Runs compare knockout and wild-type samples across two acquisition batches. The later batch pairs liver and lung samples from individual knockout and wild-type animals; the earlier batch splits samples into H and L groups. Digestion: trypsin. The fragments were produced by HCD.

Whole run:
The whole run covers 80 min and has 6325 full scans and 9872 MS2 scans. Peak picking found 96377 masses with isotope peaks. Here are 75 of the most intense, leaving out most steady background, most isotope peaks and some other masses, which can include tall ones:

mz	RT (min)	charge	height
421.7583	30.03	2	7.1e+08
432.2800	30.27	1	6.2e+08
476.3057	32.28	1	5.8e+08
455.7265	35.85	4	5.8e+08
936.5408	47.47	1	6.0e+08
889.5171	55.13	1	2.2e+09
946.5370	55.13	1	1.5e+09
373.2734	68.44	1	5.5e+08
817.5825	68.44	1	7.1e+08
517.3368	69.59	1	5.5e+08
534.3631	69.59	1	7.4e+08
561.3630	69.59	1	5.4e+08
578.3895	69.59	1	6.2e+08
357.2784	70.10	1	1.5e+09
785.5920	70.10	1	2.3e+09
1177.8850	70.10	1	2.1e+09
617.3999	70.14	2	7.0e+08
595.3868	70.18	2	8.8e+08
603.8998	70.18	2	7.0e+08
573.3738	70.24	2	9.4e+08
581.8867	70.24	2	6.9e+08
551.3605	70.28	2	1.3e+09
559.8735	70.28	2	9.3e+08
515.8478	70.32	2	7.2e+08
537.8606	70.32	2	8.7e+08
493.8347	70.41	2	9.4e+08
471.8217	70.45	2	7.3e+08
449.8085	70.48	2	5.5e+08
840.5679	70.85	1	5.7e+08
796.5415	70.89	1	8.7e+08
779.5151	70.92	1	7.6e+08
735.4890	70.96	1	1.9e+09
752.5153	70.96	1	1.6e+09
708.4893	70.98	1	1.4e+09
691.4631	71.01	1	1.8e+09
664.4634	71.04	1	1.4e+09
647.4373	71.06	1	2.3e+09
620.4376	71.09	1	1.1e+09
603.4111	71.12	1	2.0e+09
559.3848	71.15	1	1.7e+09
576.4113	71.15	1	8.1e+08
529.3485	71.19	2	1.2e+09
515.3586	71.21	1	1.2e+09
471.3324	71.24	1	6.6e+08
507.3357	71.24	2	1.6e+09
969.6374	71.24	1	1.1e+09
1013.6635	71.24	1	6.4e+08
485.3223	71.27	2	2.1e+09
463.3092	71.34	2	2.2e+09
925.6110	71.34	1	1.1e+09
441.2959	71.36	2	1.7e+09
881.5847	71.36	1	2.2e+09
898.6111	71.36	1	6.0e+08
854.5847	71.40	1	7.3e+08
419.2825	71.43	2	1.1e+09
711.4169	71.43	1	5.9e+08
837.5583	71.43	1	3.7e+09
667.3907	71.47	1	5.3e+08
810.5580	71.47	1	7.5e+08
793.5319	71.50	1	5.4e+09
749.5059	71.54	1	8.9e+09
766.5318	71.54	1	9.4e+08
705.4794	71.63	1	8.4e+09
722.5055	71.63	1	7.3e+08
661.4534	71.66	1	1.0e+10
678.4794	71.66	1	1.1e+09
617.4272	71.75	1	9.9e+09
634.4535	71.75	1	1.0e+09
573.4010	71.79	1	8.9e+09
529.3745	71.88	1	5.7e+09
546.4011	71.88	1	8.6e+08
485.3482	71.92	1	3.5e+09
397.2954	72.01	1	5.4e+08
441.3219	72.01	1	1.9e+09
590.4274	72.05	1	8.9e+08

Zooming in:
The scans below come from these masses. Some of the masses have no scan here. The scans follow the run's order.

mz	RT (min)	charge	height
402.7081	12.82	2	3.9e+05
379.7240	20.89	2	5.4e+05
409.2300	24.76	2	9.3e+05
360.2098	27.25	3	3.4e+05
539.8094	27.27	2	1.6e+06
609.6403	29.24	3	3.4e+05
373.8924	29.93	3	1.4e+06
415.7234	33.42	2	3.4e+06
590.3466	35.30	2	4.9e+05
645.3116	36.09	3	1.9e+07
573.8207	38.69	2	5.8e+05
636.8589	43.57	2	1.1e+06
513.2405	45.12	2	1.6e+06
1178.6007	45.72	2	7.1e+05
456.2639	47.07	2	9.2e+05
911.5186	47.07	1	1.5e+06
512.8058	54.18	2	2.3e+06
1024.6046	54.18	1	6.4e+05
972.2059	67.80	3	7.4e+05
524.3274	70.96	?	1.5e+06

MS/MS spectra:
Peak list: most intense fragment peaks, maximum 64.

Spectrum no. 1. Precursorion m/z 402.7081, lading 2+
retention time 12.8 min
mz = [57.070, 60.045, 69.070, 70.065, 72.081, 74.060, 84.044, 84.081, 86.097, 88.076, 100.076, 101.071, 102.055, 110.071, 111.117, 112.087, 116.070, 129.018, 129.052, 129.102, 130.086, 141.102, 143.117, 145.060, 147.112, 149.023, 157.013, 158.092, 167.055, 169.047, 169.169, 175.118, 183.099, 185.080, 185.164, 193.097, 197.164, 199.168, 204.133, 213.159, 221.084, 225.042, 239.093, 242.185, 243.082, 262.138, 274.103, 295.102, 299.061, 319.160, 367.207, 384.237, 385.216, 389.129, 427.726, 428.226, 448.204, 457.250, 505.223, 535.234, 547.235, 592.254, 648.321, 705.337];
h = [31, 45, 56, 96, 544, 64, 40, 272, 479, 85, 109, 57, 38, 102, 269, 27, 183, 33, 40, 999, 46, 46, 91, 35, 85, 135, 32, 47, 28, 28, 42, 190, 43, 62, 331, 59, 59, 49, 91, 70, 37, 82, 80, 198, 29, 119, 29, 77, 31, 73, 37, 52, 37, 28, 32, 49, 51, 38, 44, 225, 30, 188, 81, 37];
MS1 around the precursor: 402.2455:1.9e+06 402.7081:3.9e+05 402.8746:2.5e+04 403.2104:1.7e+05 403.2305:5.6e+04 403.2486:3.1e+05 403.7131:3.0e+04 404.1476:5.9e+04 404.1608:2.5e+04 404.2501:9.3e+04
Peak assignments: 60.045 is imm. S, 72.081 is imm. V, 84.044 is imm. E-H2O, 84.081 is imm. K-NH3, 86.097 is imm. L/I, 102.055 is imm. E, 129.102 is y1-H2O, 130.086 is y1-NH3, 147.112 is y1, 185.164 is a2, 213.159 is b2, 274.103 is int(SGE), 319.160 is y2, 448.204 is y3, 505.223 is y4, 592.254 is y5, 705.337 is y6
Rank 1: VLSGED[Carbamidomethyl]K
Estimated probability: 35%
Next best: VLSGE[Carbamidomethyl]DK (30%); [Carbamidomethyl]-VLSGEDK (10%)
These differ only in where the modification sits.

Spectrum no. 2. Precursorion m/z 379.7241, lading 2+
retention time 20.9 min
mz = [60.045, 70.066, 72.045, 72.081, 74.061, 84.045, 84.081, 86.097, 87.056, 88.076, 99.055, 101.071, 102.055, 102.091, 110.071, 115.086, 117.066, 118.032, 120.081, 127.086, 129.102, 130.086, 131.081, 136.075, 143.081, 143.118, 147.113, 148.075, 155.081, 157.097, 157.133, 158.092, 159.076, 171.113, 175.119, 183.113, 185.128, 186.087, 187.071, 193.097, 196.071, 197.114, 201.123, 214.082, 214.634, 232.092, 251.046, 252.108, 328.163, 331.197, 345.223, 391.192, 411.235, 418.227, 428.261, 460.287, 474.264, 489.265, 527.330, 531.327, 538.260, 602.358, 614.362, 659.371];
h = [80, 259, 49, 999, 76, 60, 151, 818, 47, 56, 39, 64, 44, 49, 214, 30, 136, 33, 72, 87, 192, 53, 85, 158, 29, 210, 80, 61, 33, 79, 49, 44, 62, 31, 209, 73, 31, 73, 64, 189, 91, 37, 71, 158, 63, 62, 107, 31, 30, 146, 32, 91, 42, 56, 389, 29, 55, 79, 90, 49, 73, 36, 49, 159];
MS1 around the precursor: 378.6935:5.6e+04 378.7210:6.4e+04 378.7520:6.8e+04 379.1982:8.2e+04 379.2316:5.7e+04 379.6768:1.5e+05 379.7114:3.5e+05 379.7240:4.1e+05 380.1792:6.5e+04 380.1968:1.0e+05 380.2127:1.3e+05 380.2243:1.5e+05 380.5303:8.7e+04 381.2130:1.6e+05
Peak assignments: 60.045 is imm. S, 70.066 is imm. P, 72.081 is imm. V, 84.081 is imm. K-NH3, 86.097 is imm. L/I, 129.102 is a2, 130.086 is y1-NH3, 131.081 is int(AS-CO), 143.118 is int(GL-CO), 147.113 is y1, 157.097 is b2, 157.133 is int(LA-CO), 159.076 is int(AS), 171.113 is int(GL), 185.128 is int(LA), 331.197 is y3, 418.227 is y4, 489.265 is y5, 659.371 is y7
Rank 1: VGLASPSK
Estimated probability: 99%

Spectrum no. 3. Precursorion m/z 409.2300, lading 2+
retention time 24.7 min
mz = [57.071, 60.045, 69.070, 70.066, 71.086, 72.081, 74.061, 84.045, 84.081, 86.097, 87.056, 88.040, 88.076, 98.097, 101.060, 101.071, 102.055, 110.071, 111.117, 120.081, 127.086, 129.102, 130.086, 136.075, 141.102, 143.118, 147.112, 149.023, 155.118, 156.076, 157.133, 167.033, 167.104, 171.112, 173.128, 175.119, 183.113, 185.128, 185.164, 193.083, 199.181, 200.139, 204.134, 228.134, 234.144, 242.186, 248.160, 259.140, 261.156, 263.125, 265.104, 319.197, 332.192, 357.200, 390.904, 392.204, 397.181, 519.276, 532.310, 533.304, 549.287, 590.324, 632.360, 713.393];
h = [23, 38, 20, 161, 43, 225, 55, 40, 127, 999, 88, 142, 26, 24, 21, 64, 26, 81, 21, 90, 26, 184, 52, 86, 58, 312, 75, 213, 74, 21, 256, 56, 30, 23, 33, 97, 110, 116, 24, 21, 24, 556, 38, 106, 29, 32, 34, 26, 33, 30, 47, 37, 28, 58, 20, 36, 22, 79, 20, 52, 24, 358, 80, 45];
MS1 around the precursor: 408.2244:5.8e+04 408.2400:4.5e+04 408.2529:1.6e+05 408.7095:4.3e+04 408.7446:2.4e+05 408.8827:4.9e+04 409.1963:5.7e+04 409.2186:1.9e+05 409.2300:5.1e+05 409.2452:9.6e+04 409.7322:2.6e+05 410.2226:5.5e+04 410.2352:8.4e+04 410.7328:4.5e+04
Peak assignments: no assignments
Rank 1: not identified

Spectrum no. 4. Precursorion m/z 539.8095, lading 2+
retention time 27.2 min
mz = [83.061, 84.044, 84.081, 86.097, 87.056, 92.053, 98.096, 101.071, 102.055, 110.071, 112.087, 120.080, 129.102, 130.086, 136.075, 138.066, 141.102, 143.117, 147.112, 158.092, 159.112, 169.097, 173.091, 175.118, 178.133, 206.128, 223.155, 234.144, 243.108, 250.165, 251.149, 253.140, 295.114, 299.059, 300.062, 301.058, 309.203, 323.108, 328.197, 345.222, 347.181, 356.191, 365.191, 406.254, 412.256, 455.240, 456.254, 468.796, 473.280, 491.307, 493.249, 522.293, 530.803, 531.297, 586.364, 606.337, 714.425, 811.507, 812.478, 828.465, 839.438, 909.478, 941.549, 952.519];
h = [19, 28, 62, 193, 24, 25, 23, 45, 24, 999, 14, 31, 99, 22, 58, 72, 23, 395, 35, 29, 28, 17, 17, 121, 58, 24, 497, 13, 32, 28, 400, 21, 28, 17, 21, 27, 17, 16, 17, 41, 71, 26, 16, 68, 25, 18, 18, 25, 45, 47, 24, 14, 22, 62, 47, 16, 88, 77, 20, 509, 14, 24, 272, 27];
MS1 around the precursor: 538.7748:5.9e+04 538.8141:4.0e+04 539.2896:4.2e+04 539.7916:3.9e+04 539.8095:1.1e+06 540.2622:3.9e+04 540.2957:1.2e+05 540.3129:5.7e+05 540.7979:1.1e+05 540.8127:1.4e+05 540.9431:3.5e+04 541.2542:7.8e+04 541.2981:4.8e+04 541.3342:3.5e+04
Peak assignments: 84.044 is imm. Q-NH3, 86.097 is imm. L/I, 87.056 is imm. N, 101.071 is imm. Q, 110.071 is imm. H, 112.087 is imm. R-NH3, 158.092 is y1-NH3, 175.118 is y1, 223.155 is a2, 243.108 is int(NQ), 251.149 is b2, 328.197 is y3-NH3, 345.222 is y3, 347.181 is b3-H2O, 356.191 is int(LNQ), 365.191 is b3, 412.256 is int(LQGL), 456.254 is y4-NH3, 473.280 is y4, 493.249 is b4, 530.803 is precursor-H2O^2+, 531.297 is precursor-NH3^2+, 586.364 is y5, 606.337 is b5, 714.425 is y6, 828.465 is y7, 941.549 is y8
Rank 1: HLNQLQGLR
Estimated probability: 99%

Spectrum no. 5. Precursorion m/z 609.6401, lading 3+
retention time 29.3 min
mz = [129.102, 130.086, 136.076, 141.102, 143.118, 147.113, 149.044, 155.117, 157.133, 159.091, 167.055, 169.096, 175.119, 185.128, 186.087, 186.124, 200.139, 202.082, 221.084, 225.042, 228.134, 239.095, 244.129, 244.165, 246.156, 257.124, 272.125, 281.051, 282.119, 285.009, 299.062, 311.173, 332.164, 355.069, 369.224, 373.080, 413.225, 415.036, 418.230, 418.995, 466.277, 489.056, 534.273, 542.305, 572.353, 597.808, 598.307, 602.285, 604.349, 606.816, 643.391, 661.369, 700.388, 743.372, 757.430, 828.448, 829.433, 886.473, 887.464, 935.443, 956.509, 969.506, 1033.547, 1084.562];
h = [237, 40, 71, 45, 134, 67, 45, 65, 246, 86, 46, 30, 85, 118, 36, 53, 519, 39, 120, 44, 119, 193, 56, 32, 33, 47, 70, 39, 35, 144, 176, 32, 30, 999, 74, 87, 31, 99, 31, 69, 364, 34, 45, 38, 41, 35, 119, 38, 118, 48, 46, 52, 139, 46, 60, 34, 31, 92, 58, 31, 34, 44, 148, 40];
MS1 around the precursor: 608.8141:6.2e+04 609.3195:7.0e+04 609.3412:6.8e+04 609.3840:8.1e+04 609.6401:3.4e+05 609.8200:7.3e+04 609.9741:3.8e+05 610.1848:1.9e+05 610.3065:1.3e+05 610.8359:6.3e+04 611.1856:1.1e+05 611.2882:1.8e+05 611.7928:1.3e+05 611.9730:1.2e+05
Peak assignments: 159.091 is imm. W, 175.119 is y1, 200.139 is a2, 228.134 is b2, 369.224 is y3, 466.277 is y4, 534.273 is y9-NH3^2+, 598.307 is y10-NH3^2+, 606.816 is y10^2+, 700.388 is y6, 743.372 is y12^2+, 828.448 is y7, 956.509 is y8, 1084.562 is y9
Rank 1: [Carbamidomethyl]-GLNSWQQQQPHPPPR
Estimated probability: 70%

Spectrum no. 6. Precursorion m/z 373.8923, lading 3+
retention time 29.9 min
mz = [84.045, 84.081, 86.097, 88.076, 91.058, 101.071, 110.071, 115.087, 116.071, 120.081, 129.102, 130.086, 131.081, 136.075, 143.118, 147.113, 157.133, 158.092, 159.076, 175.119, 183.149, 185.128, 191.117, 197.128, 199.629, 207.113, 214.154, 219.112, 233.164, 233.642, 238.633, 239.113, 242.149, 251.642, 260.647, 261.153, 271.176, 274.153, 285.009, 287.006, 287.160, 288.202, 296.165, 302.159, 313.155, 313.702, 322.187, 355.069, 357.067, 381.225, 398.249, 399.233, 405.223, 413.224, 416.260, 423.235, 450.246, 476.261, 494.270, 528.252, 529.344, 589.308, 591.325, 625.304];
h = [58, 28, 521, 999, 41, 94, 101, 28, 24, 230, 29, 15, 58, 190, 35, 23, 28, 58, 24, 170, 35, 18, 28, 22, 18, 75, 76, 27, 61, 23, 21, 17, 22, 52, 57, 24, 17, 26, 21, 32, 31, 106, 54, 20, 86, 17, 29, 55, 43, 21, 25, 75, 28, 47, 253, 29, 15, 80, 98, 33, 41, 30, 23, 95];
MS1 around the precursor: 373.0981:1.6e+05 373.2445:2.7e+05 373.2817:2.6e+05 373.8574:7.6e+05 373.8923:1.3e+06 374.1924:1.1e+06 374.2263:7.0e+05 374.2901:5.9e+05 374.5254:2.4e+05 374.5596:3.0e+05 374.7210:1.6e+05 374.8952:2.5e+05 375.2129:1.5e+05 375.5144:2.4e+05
Peak assignments: 84.045 is imm. Q-NH3, 86.097 is imm. L/I, 101.071 is imm. Q, 110.071 is imm. H, 157.133 is a2, 158.092 is y1-NH3, 175.119 is y1, 185.128 is b2, 238.633 is b5-H2O^2+, 271.176 is y2-NH3, 287.160 is b6-H2O^2+, 288.202 is y2, 296.165 is b6^2+, 313.702 is y5^2+, 322.187 is b3, 398.249 is y3-H2O, 399.233 is y3-NH3, 405.223 is b4-H2O, 416.260 is y3, 423.235 is b4, 476.261 is b5-H2O, 494.270 is b5, 529.344 is y4, 591.325 is b6
Rank 1: ALHTAPIQLR
Estimated probability: 99%

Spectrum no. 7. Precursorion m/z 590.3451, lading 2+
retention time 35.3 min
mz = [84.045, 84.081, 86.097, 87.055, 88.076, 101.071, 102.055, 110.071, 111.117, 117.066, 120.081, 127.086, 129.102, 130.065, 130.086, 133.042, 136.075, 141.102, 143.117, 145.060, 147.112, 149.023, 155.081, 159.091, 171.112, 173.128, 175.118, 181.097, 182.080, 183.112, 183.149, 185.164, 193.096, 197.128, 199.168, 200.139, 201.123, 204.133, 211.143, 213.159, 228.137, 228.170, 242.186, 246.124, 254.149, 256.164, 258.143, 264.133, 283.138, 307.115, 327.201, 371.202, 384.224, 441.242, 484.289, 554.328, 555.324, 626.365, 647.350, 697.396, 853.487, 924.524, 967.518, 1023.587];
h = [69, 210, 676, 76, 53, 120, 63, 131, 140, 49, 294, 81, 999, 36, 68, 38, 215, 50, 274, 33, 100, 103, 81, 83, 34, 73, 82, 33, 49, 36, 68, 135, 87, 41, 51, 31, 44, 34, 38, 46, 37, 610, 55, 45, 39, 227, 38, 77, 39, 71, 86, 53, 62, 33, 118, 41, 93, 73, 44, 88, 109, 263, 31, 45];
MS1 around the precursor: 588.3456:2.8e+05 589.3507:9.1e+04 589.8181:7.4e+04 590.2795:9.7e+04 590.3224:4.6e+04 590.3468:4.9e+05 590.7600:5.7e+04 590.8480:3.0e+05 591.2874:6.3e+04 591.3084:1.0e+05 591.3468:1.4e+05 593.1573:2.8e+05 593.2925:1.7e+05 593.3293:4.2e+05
Peak assignments: 84.081 is imm. K-NH3, 86.097 is imm. L/I, 110.071 is imm. H, 129.102 is a1, 130.086 is y1-NH3, 143.117 is int(VA-CO), 147.112 is y1, 171.112 is int(VA), 228.170 is a2, 256.164 is b2, 327.201 is b3, 384.224 is b4, 554.328 is b6, 626.365 is y6, 697.396 is y7, 853.487 is y9, 924.524 is y10, 1023.587 is y11
Rank 1: [Carbamidomethyl]-VVAGVATALGHK
Estimated probability: 85%

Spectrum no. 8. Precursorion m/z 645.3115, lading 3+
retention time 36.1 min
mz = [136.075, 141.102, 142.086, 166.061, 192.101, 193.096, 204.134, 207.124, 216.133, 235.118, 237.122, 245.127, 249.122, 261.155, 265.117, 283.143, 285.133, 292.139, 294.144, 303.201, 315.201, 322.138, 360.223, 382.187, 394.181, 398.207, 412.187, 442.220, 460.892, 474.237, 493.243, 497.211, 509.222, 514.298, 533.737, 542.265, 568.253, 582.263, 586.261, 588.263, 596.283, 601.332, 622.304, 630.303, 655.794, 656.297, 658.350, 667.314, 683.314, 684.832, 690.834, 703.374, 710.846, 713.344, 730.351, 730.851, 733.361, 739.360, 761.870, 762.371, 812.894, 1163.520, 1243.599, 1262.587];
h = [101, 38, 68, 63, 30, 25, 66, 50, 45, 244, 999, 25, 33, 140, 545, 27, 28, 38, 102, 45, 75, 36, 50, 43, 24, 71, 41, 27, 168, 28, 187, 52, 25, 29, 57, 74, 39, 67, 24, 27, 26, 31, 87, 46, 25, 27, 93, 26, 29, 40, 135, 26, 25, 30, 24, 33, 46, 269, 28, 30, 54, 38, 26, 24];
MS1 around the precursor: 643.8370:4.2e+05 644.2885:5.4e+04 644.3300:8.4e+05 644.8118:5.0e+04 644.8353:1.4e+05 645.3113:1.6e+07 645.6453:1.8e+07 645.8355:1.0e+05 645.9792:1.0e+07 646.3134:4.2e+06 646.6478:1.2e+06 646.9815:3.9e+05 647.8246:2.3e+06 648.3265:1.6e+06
Peak assignments: 136.075 is imm. Y, 237.122 is a2, 261.155 is y2, 265.117 is b2, 360.223 is y3, 382.187 is int(FPH), 412.187 is b3, 497.211 is int(PHFD), 596.283 is int(PHFDV), 683.314 is int(PHFDVS), 703.374 is y7, 713.344 is y13^2+, 761.870 is y14^2+, 762.371 is y14^2+ isotope
Rank 1: TYFPHFDVSHGSAQVK[Carbamidomethyl]G
Estimated probability: 20%
Next best: TYFPHFDVSH[Carbamidomethyl]GSAQVKG (10%); TYFPH[Carbamidomethyl]FDVSHGSAQVKG (10%)
These differ only in where the modification sits.

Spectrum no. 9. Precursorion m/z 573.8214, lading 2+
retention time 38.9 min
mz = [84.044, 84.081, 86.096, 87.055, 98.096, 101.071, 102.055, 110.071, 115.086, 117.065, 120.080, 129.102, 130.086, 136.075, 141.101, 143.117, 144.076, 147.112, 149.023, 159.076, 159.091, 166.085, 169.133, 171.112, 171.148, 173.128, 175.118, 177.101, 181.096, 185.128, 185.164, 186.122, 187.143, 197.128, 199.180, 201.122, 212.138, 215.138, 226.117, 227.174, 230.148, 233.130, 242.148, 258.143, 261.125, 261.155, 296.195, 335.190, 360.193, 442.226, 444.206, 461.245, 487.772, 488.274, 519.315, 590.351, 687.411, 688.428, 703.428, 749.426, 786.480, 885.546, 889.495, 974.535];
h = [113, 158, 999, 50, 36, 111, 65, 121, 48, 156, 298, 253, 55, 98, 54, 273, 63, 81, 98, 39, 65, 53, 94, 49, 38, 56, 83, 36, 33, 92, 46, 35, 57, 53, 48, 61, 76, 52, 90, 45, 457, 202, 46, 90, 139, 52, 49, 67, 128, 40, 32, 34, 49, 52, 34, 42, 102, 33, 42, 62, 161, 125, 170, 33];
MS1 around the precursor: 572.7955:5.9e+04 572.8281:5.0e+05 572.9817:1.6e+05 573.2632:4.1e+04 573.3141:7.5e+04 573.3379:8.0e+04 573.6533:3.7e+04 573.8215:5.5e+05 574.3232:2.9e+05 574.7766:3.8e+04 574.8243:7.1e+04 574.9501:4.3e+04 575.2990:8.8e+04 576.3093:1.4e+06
Peak assignments: 84.044 is imm. E-H2O, 84.081 is imm. K-NH3, 86.096 is imm. L/I, 102.055 is imm. E, 117.065 is a1, 129.102 is y1-H2O, 130.086 is y1-NH3, 147.112 is y1, 230.148 is a2, 258.143 is b2, 335.190 is y3, 444.206 is b4, 519.315 is y5, 590.351 is y6, 703.428 is y7, 889.495 is y9
Rank 1: [Carbamidomethyl]-SLGEIAALTSK
Estimated probability: 65%
Next best: SLGE[Carbamidomethyl]IAALTSK (5%)
These differ only in where the modification sits.

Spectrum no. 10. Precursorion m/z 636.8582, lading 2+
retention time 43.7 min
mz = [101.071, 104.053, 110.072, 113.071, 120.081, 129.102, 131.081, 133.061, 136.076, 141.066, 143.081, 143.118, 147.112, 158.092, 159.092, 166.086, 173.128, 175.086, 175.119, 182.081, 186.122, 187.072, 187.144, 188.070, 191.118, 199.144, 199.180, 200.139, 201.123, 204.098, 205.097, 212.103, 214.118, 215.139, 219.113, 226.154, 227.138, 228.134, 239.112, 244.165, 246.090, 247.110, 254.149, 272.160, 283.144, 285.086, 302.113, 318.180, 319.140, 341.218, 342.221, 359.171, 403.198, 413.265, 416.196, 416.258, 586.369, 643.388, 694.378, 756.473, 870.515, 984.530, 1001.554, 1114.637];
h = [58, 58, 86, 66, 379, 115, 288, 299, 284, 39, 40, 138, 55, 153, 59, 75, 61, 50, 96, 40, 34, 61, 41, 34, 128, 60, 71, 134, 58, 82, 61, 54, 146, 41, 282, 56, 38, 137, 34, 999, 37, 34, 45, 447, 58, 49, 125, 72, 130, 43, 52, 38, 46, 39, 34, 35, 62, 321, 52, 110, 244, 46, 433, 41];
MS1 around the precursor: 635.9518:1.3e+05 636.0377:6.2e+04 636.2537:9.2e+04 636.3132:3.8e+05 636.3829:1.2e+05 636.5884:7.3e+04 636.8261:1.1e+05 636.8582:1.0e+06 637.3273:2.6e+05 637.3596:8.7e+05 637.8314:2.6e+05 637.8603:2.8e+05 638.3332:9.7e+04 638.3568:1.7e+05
Peak assignments: 104.053 is imm. M, 131.081 is a1, 158.092 is y1-NH3, 175.119 is y1, 200.139 is int(NL-CO), 228.134 is int(NL), 244.165 is a2, 246.090 is int(MN), 254.149 is b2-H2O, 272.160 is b2, 341.218 is int(LGGL), 403.198 is b3, 416.196 is int(MNLG), 416.258 is y4, 586.369 is y6, 643.388 is y7, 756.473 is y8, 870.515 is y9, 984.530 is y10-NH3, 1001.554 is y10, 1114.637 is y11
Rank 1: [Carbamidomethyl]-TLMNLGGLAVAR
Estimated probability: 75%

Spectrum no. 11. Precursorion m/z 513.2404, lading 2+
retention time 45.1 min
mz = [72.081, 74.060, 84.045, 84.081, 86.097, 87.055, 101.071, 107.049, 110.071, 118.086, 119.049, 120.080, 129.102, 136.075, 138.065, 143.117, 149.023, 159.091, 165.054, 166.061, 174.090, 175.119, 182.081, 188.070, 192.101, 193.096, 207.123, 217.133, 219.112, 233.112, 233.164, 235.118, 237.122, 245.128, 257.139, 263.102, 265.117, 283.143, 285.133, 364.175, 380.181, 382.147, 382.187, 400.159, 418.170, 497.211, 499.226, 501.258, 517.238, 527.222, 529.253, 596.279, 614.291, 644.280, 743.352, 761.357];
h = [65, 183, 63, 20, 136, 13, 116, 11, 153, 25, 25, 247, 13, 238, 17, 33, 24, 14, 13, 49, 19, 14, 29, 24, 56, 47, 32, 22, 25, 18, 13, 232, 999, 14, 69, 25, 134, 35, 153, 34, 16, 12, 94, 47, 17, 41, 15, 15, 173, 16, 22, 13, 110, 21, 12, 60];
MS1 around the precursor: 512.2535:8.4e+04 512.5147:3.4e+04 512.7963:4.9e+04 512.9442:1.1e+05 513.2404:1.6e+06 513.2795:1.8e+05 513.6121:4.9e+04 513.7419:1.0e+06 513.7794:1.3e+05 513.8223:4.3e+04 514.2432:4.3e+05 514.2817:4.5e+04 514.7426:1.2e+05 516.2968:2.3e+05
Peak assignments: 72.081 is imm. V, 74.060 is a1, 110.071 is imm. H, 118.086 is y1, 120.080 is imm. F, 136.075 is imm. Y, 207.123 is int(PH-CO), 217.133 is int(FP-CO), 233.112 is y2, 235.118 is int(PH), 237.122 is a2, 245.128 is int(FP), 257.139 is int(HF-CO), 263.102 is int(FD), 265.117 is b2, 285.133 is int(HF), 380.181 is y3, 382.187 is int(FPH), 400.159 is int(HFD), 497.211 is int(PHFD), 499.226 is y4-H2O, 517.238 is y4, 529.253 is int(FPHF), 596.279 is y5-H2O, 614.291 is y5, 743.352 is y6-H2O, 761.357 is y6
Rank 1: TYFPHFDV
Estimated probability: 99%

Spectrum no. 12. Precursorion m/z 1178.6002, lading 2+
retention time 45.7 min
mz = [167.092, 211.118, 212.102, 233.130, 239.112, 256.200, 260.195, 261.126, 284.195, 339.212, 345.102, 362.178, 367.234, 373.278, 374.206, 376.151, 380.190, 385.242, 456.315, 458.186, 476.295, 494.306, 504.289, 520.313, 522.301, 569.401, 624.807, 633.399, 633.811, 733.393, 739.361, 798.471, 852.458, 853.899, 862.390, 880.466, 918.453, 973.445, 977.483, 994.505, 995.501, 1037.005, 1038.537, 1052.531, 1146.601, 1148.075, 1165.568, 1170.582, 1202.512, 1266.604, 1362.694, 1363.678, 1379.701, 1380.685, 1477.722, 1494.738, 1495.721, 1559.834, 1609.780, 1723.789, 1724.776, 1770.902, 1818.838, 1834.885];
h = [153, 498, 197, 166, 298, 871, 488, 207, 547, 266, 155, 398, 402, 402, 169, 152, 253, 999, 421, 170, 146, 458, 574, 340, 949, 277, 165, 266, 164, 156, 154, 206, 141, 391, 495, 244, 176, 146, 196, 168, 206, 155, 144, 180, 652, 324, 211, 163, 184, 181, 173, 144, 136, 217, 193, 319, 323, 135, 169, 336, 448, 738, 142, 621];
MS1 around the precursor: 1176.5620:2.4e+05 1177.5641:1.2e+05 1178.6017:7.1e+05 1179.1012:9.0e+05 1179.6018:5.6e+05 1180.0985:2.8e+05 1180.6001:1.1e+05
Peak assignments: 211.118 is int(TH-CO), 212.102 is int(PN), 233.130 is int(IM[Oxidation]-CO), 239.112 is int(TH), 256.200 is a2, 260.195 is y2, 261.126 is int(IM[Oxidation]), 284.195 is b2, 345.102 is int(DND), 367.234 is b3-H2O, 373.278 is y3, 374.206 is int(IM[Oxidation]L), 376.151 is int(DIM[Oxidation]), 385.242 is b3, 456.315 is y4-CH4SO, 458.186 is int(LDND), 494.306 is a4, 504.289 is b4-H2O, 520.313 is y4, 522.301 is b4, 569.401 is y5-CH4SO, 624.807 is b11-H2O^2+, 633.399 is y5, 633.811 is b11^2+, 733.393 is b6, 739.361 is b13-NH3^2+, 798.471 is y7-CH4SO, 853.899 is b15-NH3^2+, 862.390 is b15^2+, 880.466 is b7, 977.483 is y8, 994.505 is b8, 995.501 is b8 isotope, 1037.005 is y18^2+, 1146.601 is precursor-CH4SO^2+, 1165.568 is b10, 1266.604 is b11, 1362.694 is y12, 1379.701 is b12, 1477.722 is b13-NH3, 1494.738 is b13, 1723.789 is b15, 1770.902 is y16-CH4SO, 1818.838 is b16-H2O, 1834.885 is y16
Rank 1: [Carbamidomethyl]-IITHPNFNGNTLDNDIM[Oxidation]LIK
Estimated probability: 60%

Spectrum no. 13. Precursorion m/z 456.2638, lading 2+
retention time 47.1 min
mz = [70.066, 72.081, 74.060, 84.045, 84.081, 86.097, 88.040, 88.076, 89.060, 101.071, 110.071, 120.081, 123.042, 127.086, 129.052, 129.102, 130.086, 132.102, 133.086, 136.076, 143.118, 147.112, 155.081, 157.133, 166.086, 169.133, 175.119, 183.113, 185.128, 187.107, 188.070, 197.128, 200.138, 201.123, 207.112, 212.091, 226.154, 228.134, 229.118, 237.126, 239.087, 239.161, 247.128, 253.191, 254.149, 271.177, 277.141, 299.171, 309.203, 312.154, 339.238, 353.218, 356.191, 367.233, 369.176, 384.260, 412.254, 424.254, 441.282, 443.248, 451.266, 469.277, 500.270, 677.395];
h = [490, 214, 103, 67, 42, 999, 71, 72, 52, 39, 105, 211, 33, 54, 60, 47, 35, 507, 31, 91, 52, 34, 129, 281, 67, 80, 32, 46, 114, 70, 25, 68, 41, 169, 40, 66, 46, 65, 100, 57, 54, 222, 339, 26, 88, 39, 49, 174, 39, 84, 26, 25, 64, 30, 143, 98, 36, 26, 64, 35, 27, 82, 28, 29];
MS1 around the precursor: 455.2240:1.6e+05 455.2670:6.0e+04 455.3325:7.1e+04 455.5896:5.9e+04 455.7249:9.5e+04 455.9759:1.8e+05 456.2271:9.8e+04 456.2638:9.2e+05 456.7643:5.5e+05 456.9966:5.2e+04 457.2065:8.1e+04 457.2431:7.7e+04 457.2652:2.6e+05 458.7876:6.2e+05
Peak assignments: 70.066 is imm. P, 72.081 is imm. V, 86.097 is imm. L/I, 88.040 is imm. D, 127.086 is int(GP-CO), 132.102 is y1, 155.081 is int(GP), 157.133 is a2, 169.133 is int(PV-CO), 185.128 is b2, 197.128 is int(PV), 228.134 is int(LGG), 229.118 is y2-H2O, 247.128 is y2, 254.149 is int(GPV), 271.177 is a4, 299.171 is b4, 312.154 is int(PVD), 367.233 is int(IGPV), 369.176 is int(GPVD), 384.260 is a5, 412.254 is b5, 441.282 is a6, 443.248 is y4, 451.266 is b6-H2O, 469.277 is b6, 500.270 is y5
Rank 1: ALGGIGPVDL
Estimated probability: 99%

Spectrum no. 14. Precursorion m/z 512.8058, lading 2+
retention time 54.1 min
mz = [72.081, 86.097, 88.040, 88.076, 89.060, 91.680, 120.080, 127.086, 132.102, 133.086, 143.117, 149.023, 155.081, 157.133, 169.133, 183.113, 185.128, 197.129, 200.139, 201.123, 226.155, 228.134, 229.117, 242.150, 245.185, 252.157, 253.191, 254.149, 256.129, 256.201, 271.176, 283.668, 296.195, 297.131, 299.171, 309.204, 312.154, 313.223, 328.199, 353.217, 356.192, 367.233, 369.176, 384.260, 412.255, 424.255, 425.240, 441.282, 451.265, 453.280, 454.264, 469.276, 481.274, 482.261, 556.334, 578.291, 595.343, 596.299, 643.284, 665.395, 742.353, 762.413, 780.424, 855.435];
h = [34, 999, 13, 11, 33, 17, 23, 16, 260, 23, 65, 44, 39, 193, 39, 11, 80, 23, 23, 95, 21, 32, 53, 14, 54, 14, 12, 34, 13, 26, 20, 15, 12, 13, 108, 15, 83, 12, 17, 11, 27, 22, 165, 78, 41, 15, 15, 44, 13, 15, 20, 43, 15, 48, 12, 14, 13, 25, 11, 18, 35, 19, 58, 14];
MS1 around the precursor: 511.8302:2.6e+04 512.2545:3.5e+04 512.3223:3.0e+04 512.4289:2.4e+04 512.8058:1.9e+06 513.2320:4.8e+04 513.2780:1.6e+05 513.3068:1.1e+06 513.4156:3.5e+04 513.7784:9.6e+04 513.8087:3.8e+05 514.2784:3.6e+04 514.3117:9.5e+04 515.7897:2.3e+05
Against scan 13, the neutral mass is about 113.08 Da heavier. Recurring here: scan 13's b2, b4, b5, b6 and y1. Shifted by that mass: scan 13's y4 to 556.334 (y5 here).
Peak assignments: 72.081 is imm. V, 86.097 is imm. L/I, 88.040 is imm. D, 127.086 is int(GP-CO), 132.102 is y1, 155.081 is int(GP), 157.133 is a2, 169.133 is int(PV-CO), 185.128 is b2, 197.129 is int(PV), 201.123 is int(DL-CO), 228.134 is int(LGG), 229.117 is int(DL), 242.150 is b3, 245.185 is y2, 254.149 is int(GPV), 271.176 is a4, 299.171 is b4, 312.154 is int(PVD), 367.233 is int(IGPV), 369.176 is int(GPVD), 384.260 is a5, 412.255 is b5, 425.240 is int(PVDL), 441.282 is a6, 451.265 is b6-H2O, 469.276 is b6, 556.334 is y5, 595.343 is y6-H2O, 665.395 is b8, 762.413 is b9-H2O, 780.424 is b9
Rank 1: ALGGIGPVDLL
Estimated probability: 99%

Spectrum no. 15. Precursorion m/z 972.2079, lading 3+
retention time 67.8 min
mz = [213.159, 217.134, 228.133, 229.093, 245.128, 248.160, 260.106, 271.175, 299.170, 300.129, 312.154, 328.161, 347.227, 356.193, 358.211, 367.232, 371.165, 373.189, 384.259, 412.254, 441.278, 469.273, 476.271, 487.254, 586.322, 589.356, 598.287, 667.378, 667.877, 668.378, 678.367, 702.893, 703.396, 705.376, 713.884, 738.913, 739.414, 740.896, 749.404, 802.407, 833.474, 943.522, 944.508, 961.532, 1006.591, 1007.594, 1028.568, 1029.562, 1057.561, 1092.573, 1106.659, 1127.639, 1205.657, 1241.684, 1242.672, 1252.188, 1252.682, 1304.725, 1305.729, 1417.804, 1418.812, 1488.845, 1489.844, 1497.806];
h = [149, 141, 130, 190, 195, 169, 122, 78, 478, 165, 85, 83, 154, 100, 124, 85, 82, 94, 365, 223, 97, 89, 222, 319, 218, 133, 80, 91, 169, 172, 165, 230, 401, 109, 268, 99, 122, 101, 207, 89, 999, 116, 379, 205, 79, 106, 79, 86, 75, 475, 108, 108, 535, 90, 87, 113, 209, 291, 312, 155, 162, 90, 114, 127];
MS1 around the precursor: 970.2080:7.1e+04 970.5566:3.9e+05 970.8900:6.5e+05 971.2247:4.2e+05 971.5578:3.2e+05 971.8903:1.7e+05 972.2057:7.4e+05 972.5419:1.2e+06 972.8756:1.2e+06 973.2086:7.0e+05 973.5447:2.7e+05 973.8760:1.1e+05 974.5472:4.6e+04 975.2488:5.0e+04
Against scan 14, this peptide measures about 1890.00 Da heavier. The peaks in common include that scan's b4, b5 and b6.
Peak assignments: 213.159 is int(LV), 217.134 is int(PF-CO), 228.133 is int(LGG), 229.093 is int(NN), 245.128 is int(PF), 248.160 is y2, 260.106 is int(MQ), 271.175 is a4, 299.170 is b4, 300.129 is int(NNA), 328.161 is int(VNN), 347.227 is y3, 358.211 is int(PFL), 367.232 is int(IGPV), 371.165 is int(NNAA), 373.189 is int(IMQ), 384.259 is a5, 412.254 is b5, 441.278 is a6, 469.273 is b6, 476.271 is y4, 487.254 is int(PFLE), 586.322 is int(PFLEV), 589.356 is y5, 802.407 is b9, 833.474 is y7, 943.522 is y8-H2O, 944.508 is y8-NH3, 961.532 is y8, 1028.568 is b11, 1092.573 is y9, 1127.639 is b12, 1205.657 is y10, 1241.684 is b13, 1252.188 is y23^2+, 1252.682 is y23^2+ isotope, 1304.725 is y11, 1305.729 is y11 isotope, 1417.804 is y12, 1418.812 is y12 isotope, 1488.845 is y13, 1489.844 is y13 isotope, 1497.806 is b16
Rank 1: ALGGIGPVDLLVNNAALVIMQPFLEVTK with a sodium ion in place of a proton (+21.982 Da); the site is not settled
Estimated probability: 90%

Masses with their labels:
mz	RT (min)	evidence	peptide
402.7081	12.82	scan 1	VLSGED[Carbamidomethyl]K (only a guess)
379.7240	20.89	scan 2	VGLASPSK
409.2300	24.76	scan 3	not assigned
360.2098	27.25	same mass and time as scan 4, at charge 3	HLNQLQGLR
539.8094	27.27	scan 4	HLNQLQGLR
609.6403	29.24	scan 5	[Carbamidomethyl]-GLNSWQQQQPHPPPR (uncertain)
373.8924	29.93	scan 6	ALHTAPIQLR
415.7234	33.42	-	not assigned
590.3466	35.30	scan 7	[Carbamidomethyl]-VVAGVATALGHK
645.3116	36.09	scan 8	TYFPHFDVSHGSAQVK[Carbamidomethyl]G (only a guess)
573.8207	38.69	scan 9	[Carbamidomethyl]-SLGEIAALTSK (uncertain)
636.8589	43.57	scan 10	[Carbamidomethyl]-TLMNLGGLAVAR (uncertain)
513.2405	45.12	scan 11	TYFPHFDV
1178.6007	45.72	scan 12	[Carbamidomethyl]-IITHPNFNGNTLDNDIM[Oxidation]LIK (uncertain)
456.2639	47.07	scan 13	ALGGIGPVDL
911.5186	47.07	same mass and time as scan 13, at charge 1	ALGGIGPVDL
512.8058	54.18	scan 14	ALGGIGPVDLL
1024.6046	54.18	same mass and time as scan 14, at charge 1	ALGGIGPVDLL
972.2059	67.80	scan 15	ALGGIGPVDLLVNNAALVIMQPFLEVTK + a sodium ion in place of a proton (+21.982 Da) (site open)
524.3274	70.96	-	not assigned